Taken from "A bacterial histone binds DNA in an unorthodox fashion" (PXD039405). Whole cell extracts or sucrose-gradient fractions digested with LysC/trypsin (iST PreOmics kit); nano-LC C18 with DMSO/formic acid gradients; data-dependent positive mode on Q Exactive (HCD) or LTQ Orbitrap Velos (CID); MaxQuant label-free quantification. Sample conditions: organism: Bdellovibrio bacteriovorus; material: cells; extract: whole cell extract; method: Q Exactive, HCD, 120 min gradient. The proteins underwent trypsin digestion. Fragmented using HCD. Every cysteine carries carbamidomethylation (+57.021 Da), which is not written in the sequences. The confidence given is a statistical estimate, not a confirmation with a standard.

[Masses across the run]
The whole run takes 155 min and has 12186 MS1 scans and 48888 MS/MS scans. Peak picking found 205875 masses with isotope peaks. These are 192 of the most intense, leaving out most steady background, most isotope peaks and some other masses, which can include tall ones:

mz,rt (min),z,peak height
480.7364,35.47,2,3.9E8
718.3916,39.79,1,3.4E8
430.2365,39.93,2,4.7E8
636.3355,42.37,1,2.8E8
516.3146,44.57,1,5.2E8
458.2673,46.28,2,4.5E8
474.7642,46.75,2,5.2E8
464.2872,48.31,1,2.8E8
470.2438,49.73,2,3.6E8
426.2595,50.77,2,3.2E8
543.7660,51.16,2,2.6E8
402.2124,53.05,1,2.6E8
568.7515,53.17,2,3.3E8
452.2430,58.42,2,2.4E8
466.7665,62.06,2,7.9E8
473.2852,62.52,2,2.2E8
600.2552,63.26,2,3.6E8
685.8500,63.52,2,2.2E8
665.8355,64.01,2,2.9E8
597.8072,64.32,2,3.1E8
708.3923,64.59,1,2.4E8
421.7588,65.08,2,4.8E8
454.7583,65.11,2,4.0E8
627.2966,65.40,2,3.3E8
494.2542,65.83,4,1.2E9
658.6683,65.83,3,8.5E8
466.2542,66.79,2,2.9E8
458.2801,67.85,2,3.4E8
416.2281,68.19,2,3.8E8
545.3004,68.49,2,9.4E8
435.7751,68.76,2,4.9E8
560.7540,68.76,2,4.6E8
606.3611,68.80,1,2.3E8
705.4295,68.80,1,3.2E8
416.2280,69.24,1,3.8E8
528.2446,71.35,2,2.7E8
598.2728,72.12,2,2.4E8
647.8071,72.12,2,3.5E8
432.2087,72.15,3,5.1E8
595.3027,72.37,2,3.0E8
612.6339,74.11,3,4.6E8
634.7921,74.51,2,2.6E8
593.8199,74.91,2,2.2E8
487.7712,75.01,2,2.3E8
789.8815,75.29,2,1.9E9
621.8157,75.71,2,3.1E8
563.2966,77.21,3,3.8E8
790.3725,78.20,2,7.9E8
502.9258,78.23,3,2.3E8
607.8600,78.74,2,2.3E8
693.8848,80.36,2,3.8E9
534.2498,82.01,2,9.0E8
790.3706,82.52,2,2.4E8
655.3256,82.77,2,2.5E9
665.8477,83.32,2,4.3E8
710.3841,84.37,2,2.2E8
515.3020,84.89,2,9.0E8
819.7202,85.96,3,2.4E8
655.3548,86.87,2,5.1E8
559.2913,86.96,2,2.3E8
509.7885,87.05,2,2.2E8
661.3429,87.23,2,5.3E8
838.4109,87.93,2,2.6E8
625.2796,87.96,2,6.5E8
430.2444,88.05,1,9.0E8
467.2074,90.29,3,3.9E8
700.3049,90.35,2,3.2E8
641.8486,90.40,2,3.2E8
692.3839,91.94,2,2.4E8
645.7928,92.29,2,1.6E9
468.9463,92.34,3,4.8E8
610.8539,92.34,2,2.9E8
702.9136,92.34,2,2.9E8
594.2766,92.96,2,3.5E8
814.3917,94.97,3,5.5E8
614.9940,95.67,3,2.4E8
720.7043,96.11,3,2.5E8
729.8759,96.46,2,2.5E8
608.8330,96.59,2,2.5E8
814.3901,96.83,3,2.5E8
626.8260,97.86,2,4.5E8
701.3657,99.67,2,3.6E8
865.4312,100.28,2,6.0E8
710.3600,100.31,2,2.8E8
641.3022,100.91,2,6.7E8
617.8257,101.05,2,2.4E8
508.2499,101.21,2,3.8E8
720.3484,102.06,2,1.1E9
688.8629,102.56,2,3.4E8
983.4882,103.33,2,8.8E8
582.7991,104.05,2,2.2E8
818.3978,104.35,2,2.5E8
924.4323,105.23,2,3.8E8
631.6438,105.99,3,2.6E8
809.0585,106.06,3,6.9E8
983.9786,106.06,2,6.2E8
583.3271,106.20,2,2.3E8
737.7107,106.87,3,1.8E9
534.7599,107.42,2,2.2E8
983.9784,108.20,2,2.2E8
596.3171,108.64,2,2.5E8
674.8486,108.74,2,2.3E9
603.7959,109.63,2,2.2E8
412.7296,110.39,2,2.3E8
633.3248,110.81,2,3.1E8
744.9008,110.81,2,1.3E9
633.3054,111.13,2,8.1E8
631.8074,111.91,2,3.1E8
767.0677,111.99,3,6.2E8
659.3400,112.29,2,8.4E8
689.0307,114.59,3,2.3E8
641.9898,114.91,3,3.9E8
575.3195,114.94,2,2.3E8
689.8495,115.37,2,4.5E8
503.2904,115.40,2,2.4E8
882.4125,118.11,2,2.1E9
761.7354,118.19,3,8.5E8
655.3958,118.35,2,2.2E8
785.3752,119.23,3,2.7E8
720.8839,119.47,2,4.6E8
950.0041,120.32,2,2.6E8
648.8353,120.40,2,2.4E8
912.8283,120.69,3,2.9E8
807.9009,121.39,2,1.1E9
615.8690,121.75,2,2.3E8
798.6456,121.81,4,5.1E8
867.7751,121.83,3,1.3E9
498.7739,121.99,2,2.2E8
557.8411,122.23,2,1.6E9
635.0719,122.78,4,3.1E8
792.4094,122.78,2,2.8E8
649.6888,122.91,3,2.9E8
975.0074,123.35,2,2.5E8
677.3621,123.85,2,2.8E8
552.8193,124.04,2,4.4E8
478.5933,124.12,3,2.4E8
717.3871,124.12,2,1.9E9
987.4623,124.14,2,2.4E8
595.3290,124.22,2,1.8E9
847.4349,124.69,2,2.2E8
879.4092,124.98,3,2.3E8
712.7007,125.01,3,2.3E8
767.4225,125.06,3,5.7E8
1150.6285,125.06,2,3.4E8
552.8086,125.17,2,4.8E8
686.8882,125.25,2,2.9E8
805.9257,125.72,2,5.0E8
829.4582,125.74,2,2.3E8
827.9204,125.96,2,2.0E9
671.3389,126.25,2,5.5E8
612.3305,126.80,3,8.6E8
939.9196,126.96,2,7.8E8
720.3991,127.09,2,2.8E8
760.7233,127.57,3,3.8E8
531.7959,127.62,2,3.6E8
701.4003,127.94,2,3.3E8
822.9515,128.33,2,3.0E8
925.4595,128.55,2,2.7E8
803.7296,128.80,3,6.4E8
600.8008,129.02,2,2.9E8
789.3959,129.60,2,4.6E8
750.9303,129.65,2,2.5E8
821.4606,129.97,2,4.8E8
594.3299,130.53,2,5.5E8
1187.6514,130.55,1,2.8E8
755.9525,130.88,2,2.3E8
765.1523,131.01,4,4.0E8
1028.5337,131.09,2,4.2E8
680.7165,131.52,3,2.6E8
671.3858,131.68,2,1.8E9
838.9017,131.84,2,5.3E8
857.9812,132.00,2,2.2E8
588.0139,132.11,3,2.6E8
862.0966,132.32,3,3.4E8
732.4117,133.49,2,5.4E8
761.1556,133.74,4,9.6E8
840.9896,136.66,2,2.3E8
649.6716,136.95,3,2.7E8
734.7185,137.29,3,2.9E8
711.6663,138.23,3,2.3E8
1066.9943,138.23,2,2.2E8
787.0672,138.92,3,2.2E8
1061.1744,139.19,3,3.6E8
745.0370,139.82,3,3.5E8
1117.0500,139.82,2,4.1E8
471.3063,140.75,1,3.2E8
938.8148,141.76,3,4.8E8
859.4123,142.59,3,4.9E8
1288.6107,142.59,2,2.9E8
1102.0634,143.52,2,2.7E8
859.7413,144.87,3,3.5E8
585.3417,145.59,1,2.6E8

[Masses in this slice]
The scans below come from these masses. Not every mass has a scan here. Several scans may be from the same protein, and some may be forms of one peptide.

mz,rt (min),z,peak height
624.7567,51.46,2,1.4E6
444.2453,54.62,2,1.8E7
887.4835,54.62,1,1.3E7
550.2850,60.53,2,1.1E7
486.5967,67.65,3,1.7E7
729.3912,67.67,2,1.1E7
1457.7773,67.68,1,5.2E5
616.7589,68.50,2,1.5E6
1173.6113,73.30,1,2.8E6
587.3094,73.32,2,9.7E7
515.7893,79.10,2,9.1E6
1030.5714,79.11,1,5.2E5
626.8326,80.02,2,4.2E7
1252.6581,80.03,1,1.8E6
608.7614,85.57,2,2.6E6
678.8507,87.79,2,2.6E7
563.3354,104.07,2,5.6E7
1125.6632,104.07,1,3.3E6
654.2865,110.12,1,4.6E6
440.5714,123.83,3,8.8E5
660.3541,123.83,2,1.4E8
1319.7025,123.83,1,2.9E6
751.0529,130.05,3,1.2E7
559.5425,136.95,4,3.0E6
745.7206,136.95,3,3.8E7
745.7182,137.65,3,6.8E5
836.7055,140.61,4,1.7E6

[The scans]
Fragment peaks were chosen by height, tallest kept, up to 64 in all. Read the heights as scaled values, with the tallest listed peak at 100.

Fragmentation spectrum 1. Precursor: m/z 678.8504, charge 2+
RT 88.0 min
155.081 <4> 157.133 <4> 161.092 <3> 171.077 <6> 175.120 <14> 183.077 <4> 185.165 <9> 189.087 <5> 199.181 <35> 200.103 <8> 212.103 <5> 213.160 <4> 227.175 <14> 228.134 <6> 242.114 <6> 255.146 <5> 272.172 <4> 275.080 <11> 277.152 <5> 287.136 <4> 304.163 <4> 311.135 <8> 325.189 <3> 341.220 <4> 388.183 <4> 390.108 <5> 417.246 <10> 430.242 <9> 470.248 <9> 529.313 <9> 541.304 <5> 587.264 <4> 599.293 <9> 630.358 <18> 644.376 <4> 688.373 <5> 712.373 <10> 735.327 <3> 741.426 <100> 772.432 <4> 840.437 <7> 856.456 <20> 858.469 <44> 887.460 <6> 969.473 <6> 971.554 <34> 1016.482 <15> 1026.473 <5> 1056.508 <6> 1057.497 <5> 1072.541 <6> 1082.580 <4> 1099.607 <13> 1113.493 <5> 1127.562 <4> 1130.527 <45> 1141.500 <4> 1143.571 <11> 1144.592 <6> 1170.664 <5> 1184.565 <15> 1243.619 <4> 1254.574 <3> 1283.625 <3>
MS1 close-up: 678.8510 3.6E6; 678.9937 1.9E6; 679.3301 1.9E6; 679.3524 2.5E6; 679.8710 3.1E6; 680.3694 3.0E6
First choice: IINCDPNILER (secure, 99%)
Peaks accounted for:
  741.426 y6+
  1130.527 y9+
  199.181 a2+
  856.456 y7+
  1016.482 y8+
  175.120 y1+
  227.175 b2+
  275.080 internal NC
  417.246 y3+
  228.134 internal IN
  1113.493 y9-NH3+
  390.108 internal NCD
  212.103 internal PN
  341.220 b3+
  304.163 y2+
  1243.619 y10+
  287.136 y2-NH3+
  644.376 y5+
  325.189 internal PNI
Probable co-eluting peptide: QAQYNFVGASEQLESAHR (3+), giving b2+ 200.103, y4+ 470.248, y5+ 599.293, y6+ 712.373, y7+ 840.437, y8+ 969.473, y9+ 1056.508, y11+ 1184.565

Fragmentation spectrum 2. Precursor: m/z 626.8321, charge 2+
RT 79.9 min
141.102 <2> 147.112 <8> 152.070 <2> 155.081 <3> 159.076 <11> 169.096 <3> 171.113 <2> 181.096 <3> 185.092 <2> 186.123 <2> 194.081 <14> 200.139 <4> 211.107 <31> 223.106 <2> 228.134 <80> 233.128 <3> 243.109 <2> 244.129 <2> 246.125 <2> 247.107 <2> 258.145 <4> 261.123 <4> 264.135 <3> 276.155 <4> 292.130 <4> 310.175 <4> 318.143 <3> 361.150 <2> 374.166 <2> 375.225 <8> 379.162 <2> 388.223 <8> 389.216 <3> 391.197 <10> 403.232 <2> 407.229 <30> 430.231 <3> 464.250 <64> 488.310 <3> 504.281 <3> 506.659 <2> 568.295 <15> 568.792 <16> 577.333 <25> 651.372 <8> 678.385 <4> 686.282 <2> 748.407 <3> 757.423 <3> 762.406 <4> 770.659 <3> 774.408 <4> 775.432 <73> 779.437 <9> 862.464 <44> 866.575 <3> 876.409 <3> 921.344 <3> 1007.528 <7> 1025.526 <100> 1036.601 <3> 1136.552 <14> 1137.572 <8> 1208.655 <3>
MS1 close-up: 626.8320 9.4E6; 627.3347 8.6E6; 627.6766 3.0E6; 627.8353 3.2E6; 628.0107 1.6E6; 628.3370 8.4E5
First choice: VQYSPTLGPYK (secure, 99%)
Peaks accounted for:
  1025.526 y9+
  228.134 b2+
  775.432 y7+
  464.250 y4+
  862.464 y8+
  211.107 b2-NH3+
  407.229 y3+
  577.333 y5+
  568.792 y10-H2O++ isotope
  568.295 y10-H2O++
  1136.552 y10-NH3+
  391.197 b3+
  147.112 y1+
  388.223 y7++
  678.385 y6+
  200.139 a2+
  261.123 internal PY
  292.130 internal QY
  310.175 y2+
  757.423 y7-H2O+
  155.081 internal GP
  233.128 internal PY-CO
  389.216 y3-H2O+
  264.135 internal QY-CO
  318.143 internal GPY
  379.162 internal QYS
  185.092 internal SP
  171.113 internal LG
  361.150 internal QYS-H2O
  374.166 b3-NH3+

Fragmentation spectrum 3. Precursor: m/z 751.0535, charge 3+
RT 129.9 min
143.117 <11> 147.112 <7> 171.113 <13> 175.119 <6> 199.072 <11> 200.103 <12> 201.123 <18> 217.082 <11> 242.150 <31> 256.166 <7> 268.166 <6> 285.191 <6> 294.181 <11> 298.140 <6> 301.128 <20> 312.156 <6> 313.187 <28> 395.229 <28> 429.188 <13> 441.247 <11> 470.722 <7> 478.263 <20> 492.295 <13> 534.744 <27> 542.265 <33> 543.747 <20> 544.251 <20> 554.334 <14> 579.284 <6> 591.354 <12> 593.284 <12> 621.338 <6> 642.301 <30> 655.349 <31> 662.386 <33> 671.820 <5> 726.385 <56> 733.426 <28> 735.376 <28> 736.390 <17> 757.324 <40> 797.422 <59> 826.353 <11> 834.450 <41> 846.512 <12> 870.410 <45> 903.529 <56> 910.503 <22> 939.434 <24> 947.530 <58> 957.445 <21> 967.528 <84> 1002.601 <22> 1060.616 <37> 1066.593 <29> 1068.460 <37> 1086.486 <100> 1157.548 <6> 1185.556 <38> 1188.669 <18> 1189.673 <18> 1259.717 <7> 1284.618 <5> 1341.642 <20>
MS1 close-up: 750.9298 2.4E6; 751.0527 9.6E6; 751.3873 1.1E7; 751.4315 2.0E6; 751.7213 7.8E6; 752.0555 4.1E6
First choice: YHQNVDLSEVVGLAALM(+15.99)TFK (secure, 99%)
Peaks accounted for:
  1086.486 b9+
  967.528 y9+
  797.422 y7+
  726.385 y6+
  903.529 y9-CH4SO+
  870.410 b7+
  757.324 b6+
  1185.556 b10+
  542.265 y4+
  662.386 y6-CH4SO+
  655.349 y5+
  642.301 b5+
  1066.593 y10+
  733.426 y7-CH4SO+
  395.229 y3+
  534.744 b9-H2O++
  939.434 b8-H2O+
  910.503 y8+
  1002.601 y10-CH4SO+
  957.445 b8+
  1341.642 b12+
  544.251 b9++ isotope
  301.128 b2+
  478.263 y4-CH4SO+
  543.747 b9++
  201.123 internal LS
  429.188 b3+
  171.113 internal GL
  591.354 y5-CH4SO+
  593.284 b10++
  846.512 y8-CH4SO+
  143.117 internal GL-CO
  217.082 internal SE
  294.181 y2+
  199.072 internal SE-H2O
  147.112 y1+
  256.166 internal VVG
  1284.618 b11+
Probable co-eluting peptide: AGIAQILVNEGFIR (2+), giving y1+ 175.119, b3+ 242.150, b4+ 313.187, b5+ 441.247, y4+ 492.295, y5+ 621.338, y6+ 735.376, y7+ 834.450, y8+ 947.530, y9+ 1060.616, y10+ 1188.669, y11+ 1259.717

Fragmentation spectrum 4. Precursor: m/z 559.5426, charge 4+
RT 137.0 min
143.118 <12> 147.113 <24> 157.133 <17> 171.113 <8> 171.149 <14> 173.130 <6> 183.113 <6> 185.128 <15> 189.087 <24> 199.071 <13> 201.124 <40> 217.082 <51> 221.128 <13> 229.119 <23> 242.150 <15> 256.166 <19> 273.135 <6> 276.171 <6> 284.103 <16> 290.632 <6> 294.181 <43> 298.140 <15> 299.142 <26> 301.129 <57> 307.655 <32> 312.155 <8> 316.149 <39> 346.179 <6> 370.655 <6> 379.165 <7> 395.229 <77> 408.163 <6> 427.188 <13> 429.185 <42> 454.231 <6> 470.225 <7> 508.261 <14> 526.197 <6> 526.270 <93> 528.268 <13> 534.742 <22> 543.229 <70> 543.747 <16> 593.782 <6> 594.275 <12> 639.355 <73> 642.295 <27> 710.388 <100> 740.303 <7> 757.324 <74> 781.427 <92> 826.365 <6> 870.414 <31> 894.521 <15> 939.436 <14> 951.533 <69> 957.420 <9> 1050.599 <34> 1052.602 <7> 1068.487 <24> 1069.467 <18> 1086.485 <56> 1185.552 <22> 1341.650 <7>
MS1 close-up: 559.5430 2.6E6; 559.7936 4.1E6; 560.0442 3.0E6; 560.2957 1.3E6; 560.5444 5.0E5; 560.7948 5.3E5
Against scan 3, the neutral mass is about 16.00 Da lighter. The peaks in common include scan 3's b7+, b9+, b9++, b10+, b12+, y1+, y2+ and y3+. Moved by the same mass: that scan's y4+ to 526.270, y5+ to 639.355, y6+ to 710.388, y7+ to 781.427, y8+ to 894.521.
First choice: YHQNVDLSEVVGLAALMTFK (secure, 99%)
Peaks accounted for:
  710.388 y6+
  526.270 y4+
  781.427 y7+
  395.229 y3+
  757.324 b6+
  639.355 y5+
  543.229 b4+
  951.533 y9+
  301.129 b2+
  1086.485 b9+
  217.082 internal SE
  294.181 y2+
  429.185 b3+
  201.124 internal LS
  316.149 internal DLS
  1050.599 y10+
  870.414 b7+
  642.295 b5+
  1068.487 b9-H2O+
  189.087 internal SE-CO
  147.113 y1+
  229.119 internal DL
  1185.552 b10+
  534.742 b9-H2O++
  256.166 internal VVG
  1069.467 b9-NH3+
  157.133 internal LA-CO
  543.747 b9++
  298.140 internal DLS-H2O
  894.521 y8+
  242.150 internal GLA
  185.128 internal LA
  939.436 b8-H2O+
  508.261 y4-H2O+
  199.071 internal SE-H2O
  143.118 internal GL-CO
  171.113 internal GL
  1341.650 b12+
  470.225 b8-H2O++
  379.165 b6++
  740.303 b6-NH3+
  346.179 internal LMT
  526.197 b4-NH3+
  183.113 internal LS-H2O
  276.171 y2-H2O+
  370.655 b6-NH3++
  273.135 a2+
  173.130 internal LS-CO

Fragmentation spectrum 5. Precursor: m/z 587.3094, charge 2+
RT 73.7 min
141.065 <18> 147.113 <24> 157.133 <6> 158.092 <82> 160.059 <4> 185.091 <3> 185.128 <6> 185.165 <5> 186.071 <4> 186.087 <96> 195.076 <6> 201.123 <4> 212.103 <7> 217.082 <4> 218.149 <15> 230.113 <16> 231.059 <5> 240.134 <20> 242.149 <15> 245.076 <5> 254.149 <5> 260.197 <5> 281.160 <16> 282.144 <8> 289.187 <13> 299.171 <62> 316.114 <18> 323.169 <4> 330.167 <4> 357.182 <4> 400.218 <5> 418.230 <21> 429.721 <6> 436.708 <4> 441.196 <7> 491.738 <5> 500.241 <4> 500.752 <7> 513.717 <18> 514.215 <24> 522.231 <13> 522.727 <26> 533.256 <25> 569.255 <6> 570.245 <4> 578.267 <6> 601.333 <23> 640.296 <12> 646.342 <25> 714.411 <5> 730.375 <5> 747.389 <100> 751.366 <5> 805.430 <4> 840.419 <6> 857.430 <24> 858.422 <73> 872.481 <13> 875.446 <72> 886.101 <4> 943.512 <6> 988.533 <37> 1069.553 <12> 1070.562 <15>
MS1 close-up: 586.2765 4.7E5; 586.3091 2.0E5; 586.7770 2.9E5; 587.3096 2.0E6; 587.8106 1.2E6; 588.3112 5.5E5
First choice: NAIQTLDEAAK (secure, 99%)
Peaks accounted for:
  747.389 y7+
  186.087 b2+
  158.092 a2+
  858.422 y8-NH3+
  875.446 y8+
  299.171 b3+
  988.533 y9+
  533.256 y5+
  646.342 y6+
  147.113 y1+
  857.430 y8-H2O+
  418.230 y4+
  316.114 internal DEA
  230.113 internal QT
  281.160 b3-H2O+
  242.149 internal IQ
  218.149 y2+
  289.187 y3+
  282.144 b3-NH3+
  212.103 internal QT-H2O
  157.133 internal AI-CO
  185.128 internal AI
  400.218 y4-H2O+
  245.076 internal DE
  330.167 internal TLD
  201.123 y2-NH3+
  217.082 internal DE-CO

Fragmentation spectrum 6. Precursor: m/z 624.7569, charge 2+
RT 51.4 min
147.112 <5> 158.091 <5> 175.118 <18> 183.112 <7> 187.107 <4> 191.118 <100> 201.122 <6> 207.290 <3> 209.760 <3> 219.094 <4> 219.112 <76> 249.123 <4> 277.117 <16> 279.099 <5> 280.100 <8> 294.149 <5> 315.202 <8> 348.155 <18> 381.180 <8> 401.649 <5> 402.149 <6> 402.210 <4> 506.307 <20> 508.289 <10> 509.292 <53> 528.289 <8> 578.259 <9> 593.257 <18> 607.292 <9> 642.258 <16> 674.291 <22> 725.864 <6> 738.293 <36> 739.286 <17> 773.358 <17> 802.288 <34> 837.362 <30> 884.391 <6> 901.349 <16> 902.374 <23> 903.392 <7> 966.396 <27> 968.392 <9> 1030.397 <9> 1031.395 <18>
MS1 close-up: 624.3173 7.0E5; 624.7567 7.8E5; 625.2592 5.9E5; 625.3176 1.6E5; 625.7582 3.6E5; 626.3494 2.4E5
First choice: AFEVCNM(+15.99)SM(+15.99)K (secure, 99%)
Peaks accounted for:
  191.118 a2+
  219.112 b2+
  738.293 y6-CH4SO+
  802.288 y6+
  837.362 y7-CH4SO+
  966.396 y8-CH4SO+
  348.155 b3+
  277.117 internal FE
  901.349 y7+
  642.258 y5+
  1030.397 y8+
  578.259 y5-CH4SO+
  381.180 y3+
  401.649 y6++
  147.112 y1+
  294.149 y2+
  249.123 internal FE-CO

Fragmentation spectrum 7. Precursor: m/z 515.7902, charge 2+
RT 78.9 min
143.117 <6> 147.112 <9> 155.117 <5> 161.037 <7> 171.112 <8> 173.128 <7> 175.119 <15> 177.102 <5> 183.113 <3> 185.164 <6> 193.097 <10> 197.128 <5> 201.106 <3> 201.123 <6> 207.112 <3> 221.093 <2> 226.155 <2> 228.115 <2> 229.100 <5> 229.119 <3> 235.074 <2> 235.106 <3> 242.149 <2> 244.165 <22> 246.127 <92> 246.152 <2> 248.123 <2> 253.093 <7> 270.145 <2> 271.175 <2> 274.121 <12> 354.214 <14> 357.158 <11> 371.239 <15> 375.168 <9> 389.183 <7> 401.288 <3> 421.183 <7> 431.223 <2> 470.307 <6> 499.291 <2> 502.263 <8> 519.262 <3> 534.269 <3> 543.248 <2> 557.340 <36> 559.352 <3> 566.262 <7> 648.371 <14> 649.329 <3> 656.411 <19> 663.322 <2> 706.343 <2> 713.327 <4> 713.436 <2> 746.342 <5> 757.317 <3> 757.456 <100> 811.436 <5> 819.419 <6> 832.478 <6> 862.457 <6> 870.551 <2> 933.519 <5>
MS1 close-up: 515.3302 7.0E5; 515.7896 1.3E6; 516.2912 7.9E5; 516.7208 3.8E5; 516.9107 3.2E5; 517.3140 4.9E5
First choice: CITVSVPVR (secure, 99%)
Peaks accounted for:
  757.456 y7+
  246.127 a2+
  557.340 y5+
  656.411 y6+
  175.119 y1+
  371.239 y3+
  354.214 y3-NH3+
  274.121 b2+
  357.158 b3-H2O+
  375.168 b3+
  173.128 internal TV-CO
  201.123 internal TV
  470.307 y4+
  197.128 internal VP
  183.113 internal TV-H2O
  870.551 y8+

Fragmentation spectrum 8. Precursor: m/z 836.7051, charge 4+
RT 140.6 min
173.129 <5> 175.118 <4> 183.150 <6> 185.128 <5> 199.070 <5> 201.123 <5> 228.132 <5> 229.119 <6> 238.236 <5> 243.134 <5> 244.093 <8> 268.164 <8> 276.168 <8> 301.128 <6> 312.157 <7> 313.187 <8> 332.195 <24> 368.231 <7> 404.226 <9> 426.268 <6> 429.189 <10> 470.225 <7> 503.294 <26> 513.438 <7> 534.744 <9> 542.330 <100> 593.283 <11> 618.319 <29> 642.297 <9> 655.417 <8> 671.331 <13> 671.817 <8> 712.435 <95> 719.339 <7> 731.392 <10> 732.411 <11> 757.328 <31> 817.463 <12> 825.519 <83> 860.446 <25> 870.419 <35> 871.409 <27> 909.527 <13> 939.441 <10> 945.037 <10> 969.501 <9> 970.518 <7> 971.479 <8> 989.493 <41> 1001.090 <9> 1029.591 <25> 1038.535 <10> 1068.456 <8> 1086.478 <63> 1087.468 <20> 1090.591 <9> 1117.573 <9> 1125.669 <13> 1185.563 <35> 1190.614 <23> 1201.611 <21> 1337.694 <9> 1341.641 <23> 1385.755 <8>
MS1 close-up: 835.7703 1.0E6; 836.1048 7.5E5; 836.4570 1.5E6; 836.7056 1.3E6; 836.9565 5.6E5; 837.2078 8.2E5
First choice: YHQNVDLSEVVGLAALMTFKNSVLGLPLGGAK as its M+2 isotope (secure, 99%)
Peaks accounted for:
  542.330 y6+
  712.435 y8+
  825.519 y9+
  1086.478 b9+
  870.419 b7+
  1185.563 b10+
  757.328 b6+
  1029.591 y21++
  332.195 y4+
  1341.641 b12+
  1125.669 y12+
  671.331 b12++
  593.283 b10++
  939.441 b8-H2O+
  429.189 b3+
  534.744 b9-H2O++
  642.297 b5+
  1001.090 y20++
  655.417 y7+
  1068.456 b9-H2O+
  313.187 internal GLAA
  268.164 internal GLP
  971.479 b18++
  470.225 b8-H2O++
  229.119 internal DL
  301.128 b2+
  228.132 internal LGG
  201.123 y2-NH3+
  185.128 internal LA

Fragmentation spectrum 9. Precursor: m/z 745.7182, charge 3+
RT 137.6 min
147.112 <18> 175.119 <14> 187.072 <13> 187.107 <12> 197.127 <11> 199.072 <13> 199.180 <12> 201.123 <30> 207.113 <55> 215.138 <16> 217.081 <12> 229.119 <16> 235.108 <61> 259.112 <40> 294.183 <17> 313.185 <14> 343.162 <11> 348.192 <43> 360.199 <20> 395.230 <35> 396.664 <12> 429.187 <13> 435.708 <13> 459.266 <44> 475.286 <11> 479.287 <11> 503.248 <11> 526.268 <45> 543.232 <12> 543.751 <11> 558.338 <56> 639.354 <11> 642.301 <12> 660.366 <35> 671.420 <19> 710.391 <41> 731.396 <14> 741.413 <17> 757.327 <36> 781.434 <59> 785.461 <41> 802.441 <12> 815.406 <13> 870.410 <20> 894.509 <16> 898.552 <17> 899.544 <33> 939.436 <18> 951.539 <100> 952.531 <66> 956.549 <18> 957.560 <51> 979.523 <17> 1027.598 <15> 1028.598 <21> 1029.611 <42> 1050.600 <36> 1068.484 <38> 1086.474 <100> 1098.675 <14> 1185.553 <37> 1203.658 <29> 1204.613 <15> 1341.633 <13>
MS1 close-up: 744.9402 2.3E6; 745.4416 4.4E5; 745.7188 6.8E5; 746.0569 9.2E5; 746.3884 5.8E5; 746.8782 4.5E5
The same neutral mass as scan 4, at another charge. Shared peaks include that scan's y3+, y4+, y5+, y6+, y7+, y8+, y9+ and y10+.
First choice: YHQNVDLSEVVGLAALMTFK (secure, 99%)
Peaks accounted for:
  951.539 y9+
  1086.474 b9+
  781.434 y7+
  526.268 y4+
  710.391 y6+
  1068.484 b9-H2O+
  1185.553 b10+
  757.327 b6+
  1050.600 y10+
  395.230 y3+
  201.123 internal LS
  870.410 b7+
  939.436 b8-H2O+
  147.112 y1+
  294.183 y2+
  894.509 y8+
  229.119 internal DL
  313.185 internal GLAA
  731.396 y14-NH3++
  429.187 b3+
  199.072 internal SE-H2O
  435.708 b7++
  1341.633 b12+
  642.301 b5+
  543.232 b4+
  217.081 internal SE
  543.751 b9++
  639.354 y5+

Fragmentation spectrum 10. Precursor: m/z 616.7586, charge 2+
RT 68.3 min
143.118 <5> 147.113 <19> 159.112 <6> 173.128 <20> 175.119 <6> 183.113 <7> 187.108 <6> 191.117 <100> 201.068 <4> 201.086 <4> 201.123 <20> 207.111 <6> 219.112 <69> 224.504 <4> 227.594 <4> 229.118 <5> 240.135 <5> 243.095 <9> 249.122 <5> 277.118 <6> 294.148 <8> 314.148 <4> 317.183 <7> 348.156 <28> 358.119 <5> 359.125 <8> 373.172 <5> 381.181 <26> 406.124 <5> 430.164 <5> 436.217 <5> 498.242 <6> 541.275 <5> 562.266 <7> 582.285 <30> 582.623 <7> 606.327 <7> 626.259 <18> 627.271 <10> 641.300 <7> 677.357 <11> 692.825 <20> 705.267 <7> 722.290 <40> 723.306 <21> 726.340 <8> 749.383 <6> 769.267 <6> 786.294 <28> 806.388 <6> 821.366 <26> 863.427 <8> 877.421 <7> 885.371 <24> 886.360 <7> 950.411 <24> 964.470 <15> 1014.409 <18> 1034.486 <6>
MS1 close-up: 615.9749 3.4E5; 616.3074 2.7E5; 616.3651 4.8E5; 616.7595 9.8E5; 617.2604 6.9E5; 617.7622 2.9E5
Compared with scan 6, the neutral mass is about 16.00 Da lighter. Shared peaks include scan 6's b2+, b3+, y1+, y2+ and y3+. Moved by the same mass: scan 6's y5+ to 626.259, y6+ to 786.294, y7+ to 885.371, y8+ to 1014.409.
First choice: AFEVCNMSM(+15.99)K (secure, 99%)
Peaks accounted for:
  191.117 a2+
  219.112 b2+
  722.290 y6-CH4SO+
  786.294 y6+
  348.156 b3+
  381.181 y3+
  821.366 y7-CH4SO+
  950.411 y8-CH4SO+
  885.371 y7+
  201.123 internal EV-CO
  147.113 y1+
  626.259 y5+
  1014.409 y8+
  294.148 y2+
  317.183 y3-CH4SO+
  562.266 y5-CH4SO+
  277.118 y2-NH3+
  769.267 y6-NH3+
  229.118 internal EV
  406.124 internal CNM

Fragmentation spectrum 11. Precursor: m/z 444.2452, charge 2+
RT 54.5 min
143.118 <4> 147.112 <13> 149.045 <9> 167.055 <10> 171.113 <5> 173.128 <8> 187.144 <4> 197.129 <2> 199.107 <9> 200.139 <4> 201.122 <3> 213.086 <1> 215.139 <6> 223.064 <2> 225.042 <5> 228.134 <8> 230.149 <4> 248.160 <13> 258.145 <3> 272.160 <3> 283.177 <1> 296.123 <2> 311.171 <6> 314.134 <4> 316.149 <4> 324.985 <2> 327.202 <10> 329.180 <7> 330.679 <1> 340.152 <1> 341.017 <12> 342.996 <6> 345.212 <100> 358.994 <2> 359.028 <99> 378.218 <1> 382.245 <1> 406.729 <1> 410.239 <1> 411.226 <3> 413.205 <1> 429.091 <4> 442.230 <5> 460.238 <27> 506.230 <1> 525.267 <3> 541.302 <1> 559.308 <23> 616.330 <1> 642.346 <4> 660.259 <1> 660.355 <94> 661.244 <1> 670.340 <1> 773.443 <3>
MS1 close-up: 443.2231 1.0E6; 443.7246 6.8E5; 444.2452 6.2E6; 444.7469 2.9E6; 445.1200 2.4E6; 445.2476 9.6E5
First choice: GGITVDPTK (secure, 99%)
Peaks accounted for:
  345.212 y3+
  660.355 y6+
  460.238 y4+
  559.308 y5+
  248.160 y2+
  147.112 y1+
  327.202 y3-H2O+
  199.107 internal PT
  228.134 b3+
  173.128 internal TV-CO
  329.180 b4+
  311.171 b4-H2O+
  215.139 internal IT
  442.230 y4-H2O+
  171.113 internal GI
  316.149 internal TVD
  143.118 internal GI-CO
  642.346 y6-H2O+
  200.139 a3+
  230.149 y2-H2O+
  187.144 internal IT-CO
  314.134 internal DPT
  525.267 b6-H2O+
  201.122 internal TV
  272.160 internal GIT
  773.443 y7+
  296.123 internal DPT-H2O
  197.129 internal IT-H2O
  406.729 y8-H2O++
  330.679 y6++
  410.239 b5-H2O+
  213.086 internal DP
  541.302 y5-H2O+
  378.218 y7-H2O++
  413.205 internal TVDP

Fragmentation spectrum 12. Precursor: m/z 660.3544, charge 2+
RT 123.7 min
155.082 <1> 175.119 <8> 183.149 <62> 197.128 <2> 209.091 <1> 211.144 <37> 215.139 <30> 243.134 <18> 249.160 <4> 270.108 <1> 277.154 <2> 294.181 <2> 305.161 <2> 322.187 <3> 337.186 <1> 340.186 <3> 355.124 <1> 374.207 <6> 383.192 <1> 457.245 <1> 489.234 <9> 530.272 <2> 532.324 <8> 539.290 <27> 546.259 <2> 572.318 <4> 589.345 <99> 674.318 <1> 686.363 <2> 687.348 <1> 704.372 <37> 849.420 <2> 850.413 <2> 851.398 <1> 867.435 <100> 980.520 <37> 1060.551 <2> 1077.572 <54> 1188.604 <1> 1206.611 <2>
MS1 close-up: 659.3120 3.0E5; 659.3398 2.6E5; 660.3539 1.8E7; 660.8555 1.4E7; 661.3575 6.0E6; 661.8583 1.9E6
First choice: IEPLYDGPLFR (secure, 99%)
Peaks accounted for:
  867.435 y7+
  589.345 y5+
  183.149 internal PL-CO
  1077.572 y9+
  704.372 y6+
  980.520 y8+
  211.144 internal PL
  215.139 a2+
  539.290 y9++
  243.134 b2+
  489.234 internal PLYD
  532.324 y4+
  175.119 y1+
  374.207 internal PLY
  249.160 internal LY-CO
  572.318 y5-NH3+
  322.187 y2+
  340.186 b3+
  850.413 y7-NH3+
  849.420 y7-H2O+
  305.161 y2-NH3+
  1060.551 y9-NH3+
  277.154 internal LY
  686.363 y6-H2O+
  1206.611 y10+
  546.259 internal PLYDG
  1188.604 y10-H2O+
  687.348 y6-NH3+
  155.082 internal GP
  383.192 internal DGPL
  270.108 internal DGP

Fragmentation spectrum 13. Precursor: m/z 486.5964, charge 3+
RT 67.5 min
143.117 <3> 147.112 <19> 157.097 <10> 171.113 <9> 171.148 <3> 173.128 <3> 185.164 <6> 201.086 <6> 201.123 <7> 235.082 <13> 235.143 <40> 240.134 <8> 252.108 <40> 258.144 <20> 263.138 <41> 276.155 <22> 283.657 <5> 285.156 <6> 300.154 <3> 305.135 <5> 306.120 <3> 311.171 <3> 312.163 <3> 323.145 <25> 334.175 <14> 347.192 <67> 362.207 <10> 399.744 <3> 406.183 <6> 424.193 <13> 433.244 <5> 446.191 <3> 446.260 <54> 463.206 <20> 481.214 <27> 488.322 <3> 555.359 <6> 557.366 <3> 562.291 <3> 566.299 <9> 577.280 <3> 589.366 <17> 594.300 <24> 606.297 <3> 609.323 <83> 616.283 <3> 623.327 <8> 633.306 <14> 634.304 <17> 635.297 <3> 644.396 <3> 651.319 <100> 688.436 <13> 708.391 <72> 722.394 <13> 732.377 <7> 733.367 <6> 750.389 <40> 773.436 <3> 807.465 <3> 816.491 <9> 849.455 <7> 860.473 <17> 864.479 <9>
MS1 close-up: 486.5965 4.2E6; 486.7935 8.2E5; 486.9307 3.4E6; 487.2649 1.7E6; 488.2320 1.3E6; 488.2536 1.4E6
First choice: NHATGLGVVYVAEK (secure, 99%)
Peaks accounted for:
  651.319 b7+
  609.323 y5+
  708.391 y6+
  347.192 y3+
  446.260 y4+
  263.138 internal VY
  235.143 internal VY-CO
  750.389 b8+
  252.108 b2+
  481.214 b5+
  323.145 b3+
  594.300 b6+
  276.155 y2+
  463.206 b5-H2O+
  258.144 y2-H2O+
  147.112 y1+
  334.175 internal YVA
  633.306 b7-H2O+
  235.082 b2-NH3+
  424.193 b4+
  722.394 a8+
  157.097 internal GV
  362.207 internal VVY
  171.113 internal GL
  864.479 y8+
  566.299 a6+
  623.327 a7+
  849.455 b9+
  732.377 b8-H2O+
  406.183 b4-H2O+
  733.367 b8-NH3+
  201.086 internal AE
  433.244 internal VYVA
  305.135 b3-H2O+
  300.154 internal VAE
  306.120 b3-NH3+
  807.465 y7+
  143.117 internal GL-CO

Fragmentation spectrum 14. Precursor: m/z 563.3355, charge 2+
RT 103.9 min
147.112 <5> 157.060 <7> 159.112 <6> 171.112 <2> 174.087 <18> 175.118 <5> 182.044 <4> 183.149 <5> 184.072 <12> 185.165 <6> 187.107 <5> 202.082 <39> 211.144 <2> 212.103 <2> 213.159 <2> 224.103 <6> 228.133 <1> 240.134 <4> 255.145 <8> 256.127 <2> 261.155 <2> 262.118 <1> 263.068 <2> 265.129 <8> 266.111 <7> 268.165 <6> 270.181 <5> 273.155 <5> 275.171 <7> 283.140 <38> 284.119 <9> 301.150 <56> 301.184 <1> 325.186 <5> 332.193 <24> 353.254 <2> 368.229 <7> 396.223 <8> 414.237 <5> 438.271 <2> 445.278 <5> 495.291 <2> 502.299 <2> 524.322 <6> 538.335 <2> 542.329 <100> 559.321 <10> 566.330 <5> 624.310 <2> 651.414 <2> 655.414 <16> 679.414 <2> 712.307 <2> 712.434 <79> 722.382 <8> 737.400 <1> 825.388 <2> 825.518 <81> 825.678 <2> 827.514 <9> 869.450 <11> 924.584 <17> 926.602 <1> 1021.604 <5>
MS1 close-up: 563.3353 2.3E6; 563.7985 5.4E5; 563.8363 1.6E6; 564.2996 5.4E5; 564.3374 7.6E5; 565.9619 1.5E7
First choice: NSVLGLPLGGAK (secure, 99%)
Peaks accounted for:
  542.329 y6+
  825.518 y9+
  712.434 y8+
  301.150 b3+
  202.082 b2+
  283.140 b3-H2O+
  332.193 y4+
  174.087 a2+
  924.584 y10+
  655.414 y7+
  184.072 b2-H2O+
  396.223 b4-H2O+
  275.171 y3+
  159.112 internal SV-CO
  268.165 internal GLP
  185.165 internal VL-CO
  147.112 y1+
  325.186 internal PLGG
  273.155 a3+
  566.330 b6-H2O+
  183.149 internal LP-CO
  445.278 y5+
  270.181 internal VLG
  187.107 internal SV
  414.237 b4+
  211.144 internal LP
  171.112 internal LG
  213.159 internal VL
  228.133 internal LGG

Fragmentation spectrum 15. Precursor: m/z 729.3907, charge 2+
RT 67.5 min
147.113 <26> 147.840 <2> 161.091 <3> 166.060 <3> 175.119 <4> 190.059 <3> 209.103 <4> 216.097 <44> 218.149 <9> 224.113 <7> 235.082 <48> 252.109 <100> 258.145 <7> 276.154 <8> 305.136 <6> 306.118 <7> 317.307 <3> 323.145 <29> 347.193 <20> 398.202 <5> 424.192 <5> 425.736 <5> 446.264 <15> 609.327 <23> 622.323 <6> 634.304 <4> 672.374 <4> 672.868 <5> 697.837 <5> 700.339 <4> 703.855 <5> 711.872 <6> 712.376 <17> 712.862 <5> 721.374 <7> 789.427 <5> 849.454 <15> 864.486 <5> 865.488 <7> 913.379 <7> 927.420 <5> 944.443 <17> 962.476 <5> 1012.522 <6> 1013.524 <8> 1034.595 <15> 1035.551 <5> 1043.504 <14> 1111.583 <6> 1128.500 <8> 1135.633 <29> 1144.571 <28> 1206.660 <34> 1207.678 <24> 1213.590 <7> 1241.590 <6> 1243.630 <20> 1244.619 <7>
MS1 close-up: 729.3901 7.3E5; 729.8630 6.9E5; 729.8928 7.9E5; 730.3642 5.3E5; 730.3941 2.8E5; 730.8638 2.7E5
The same neutral mass as scan 13, at another charge and at about the same time. The peaks in common include that scan's b4+, b9+, y1+, y2+, y3+, y4+, y5+ and y8+.
First choice: NHATGLGVVYVAEK (secure, 99%)
Peaks accounted for:
  252.109 b2+
  235.082 b2-NH3+
  1206.660 y12+
  323.145 b3+
  1135.633 y11+
  147.113 y1+
  609.327 y5+
  347.193 y3+
  1034.595 y10+
  446.264 y4+
  849.454 b9+
  276.154 y2+
  224.113 a2+
  306.118 b3-NH3+
  258.145 y2-H2O+
  305.136 b3-H2O+
  1012.522 b10+
  1111.583 b11+
  424.192 b4+
  864.486 y8+
  672.374 y13++
  634.304 b7-NH3+
  209.103 internal HA

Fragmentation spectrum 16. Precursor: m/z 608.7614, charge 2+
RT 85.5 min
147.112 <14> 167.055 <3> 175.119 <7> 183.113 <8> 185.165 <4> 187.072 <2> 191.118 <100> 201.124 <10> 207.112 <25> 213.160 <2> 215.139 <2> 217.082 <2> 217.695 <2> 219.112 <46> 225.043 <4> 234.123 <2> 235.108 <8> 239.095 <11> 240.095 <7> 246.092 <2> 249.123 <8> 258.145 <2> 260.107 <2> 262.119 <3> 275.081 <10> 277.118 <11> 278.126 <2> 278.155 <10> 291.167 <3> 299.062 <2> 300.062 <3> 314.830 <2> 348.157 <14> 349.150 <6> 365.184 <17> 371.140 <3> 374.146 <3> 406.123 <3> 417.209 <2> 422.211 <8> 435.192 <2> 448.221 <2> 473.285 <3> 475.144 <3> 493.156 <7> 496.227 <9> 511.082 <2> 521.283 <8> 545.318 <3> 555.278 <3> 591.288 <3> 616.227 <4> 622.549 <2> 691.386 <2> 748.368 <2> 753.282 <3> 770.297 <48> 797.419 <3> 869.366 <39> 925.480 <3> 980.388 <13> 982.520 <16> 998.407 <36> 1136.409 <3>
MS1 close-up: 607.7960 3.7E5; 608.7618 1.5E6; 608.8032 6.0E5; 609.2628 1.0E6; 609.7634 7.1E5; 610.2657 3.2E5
Compared with scan 10, the neutral mass is about 15.99 Da lighter. The peaks in common include scan 10's b2+, b3+ and y1+. Shifted by that mass: scan 10's y2+ to 278.155, y3+ to 365.184, y6+ to 770.297, y7+ to 869.366, y8+ to 998.407.
First choice: AFEVCNMSMK (secure, 99%)
Peaks accounted for:
  191.118 a2+
  770.297 y6+
  219.112 b2+
  869.366 y7+
  998.407 y8+
  365.184 y3+
  348.157 b3+
  147.112 y1+
  980.388 y8-H2O+
  277.118 internal FE
  278.155 y2+
  275.081 internal CN
  496.227 y4+
  249.123 internal FE-CO
  493.156 internal CNMS
  374.146 internal VCN
  406.123 internal CNM
  260.107 internal VC
  435.192 y7++
  246.092 internal NM
Probable co-eluting peptide: AYGGAYIVMGSK (2+), giving b2+ 235.108, y3+ 291.167, b4+ 349.150, y7+ 797.419, y9+ 925.480

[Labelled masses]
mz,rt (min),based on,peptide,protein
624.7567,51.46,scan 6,AFEVCNM(+15.99)SM(+15.99)K,Glutamate dehydrogenase (Q6MPX2)
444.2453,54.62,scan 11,GGITVDPTK,Glutamate dehydrogenase (Q6MPX2)
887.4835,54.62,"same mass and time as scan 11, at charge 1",GGITVDPTK,Glutamate dehydrogenase (Q6MPX2)
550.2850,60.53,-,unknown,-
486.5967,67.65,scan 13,NHATGLGVVYVAEK,Glutamate dehydrogenase (Q6MPX2)
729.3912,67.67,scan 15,NHATGLGVVYVAEK,Glutamate dehydrogenase (Q6MPX2)
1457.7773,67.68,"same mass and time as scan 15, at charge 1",NHATGLGVVYVAEK,Glutamate dehydrogenase (Q6MPX2)
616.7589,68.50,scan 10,AFEVCNMSM(+15.99)K,Glutamate dehydrogenase (Q6MPX2)
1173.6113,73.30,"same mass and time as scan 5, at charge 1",NAIQTLDEAAK,Glutamate dehydrogenase (Q6MPX2)
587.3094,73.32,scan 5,NAIQTLDEAAK,Glutamate dehydrogenase (Q6MPX2)
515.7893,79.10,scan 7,CITVSVPVR,Glutamate dehydrogenase (Q6MPX2)
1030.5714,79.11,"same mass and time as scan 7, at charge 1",CITVSVPVR,Glutamate dehydrogenase (Q6MPX2)
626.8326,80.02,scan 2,VQYSPTLGPYK,Glutamate dehydrogenase (Q6MPX2)
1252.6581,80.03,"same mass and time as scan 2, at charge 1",VQYSPTLGPYK,Glutamate dehydrogenase (Q6MPX2)
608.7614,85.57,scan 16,AFEVCNMSMK,Glutamate dehydrogenase (Q6MPX2)
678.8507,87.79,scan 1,IINCDPNILER,Glutamate dehydrogenase (Q6MPX2)
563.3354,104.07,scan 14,NSVLGLPLGGAK,Glutamate dehydrogenase (Q6MPX2)
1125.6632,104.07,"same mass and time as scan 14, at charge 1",NSVLGLPLGGAK,Glutamate dehydrogenase (Q6MPX2)
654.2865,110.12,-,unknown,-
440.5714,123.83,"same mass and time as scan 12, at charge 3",IEPLYDGPLFR,Glutamate dehydrogenase (Q6MPX2)
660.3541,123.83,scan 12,IEPLYDGPLFR,Glutamate dehydrogenase (Q6MPX2)
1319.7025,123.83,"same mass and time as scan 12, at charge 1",IEPLYDGPLFR,Glutamate dehydrogenase (Q6MPX2)
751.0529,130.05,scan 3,YHQNVDLSEVVGLAALM(+15.99)TFK,Glutamate dehydrogenase (Q6MPX2)
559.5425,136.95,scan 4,YHQNVDLSEVVGLAALMTFK,Glutamate dehydrogenase (Q6MPX2)
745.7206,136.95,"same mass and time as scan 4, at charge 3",YHQNVDLSEVVGLAALMTFK,Glutamate dehydrogenase (Q6MPX2)
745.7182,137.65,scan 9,YHQNVDLSEVVGLAALMTFK,Glutamate dehydrogenase (Q6MPX2)
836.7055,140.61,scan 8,YHQNVDLSEVVGLAALMTFKNSVLGLPLGGAK as its M+2 isotope,Glutamate dehydrogenase (Q6MPX2)

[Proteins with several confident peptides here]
- Scans 1, 2, 3, 4, 5, 6, 7, 8, 9, 10, 11, 12, 13, 14, 15 and 16: 11 peptides of Glutamate dehydrogenase (Bd0717, Q6MPX2). These scans cover residues 5-37, 44-52, 66-76, 81-121 and 194-217 of its 424 residues.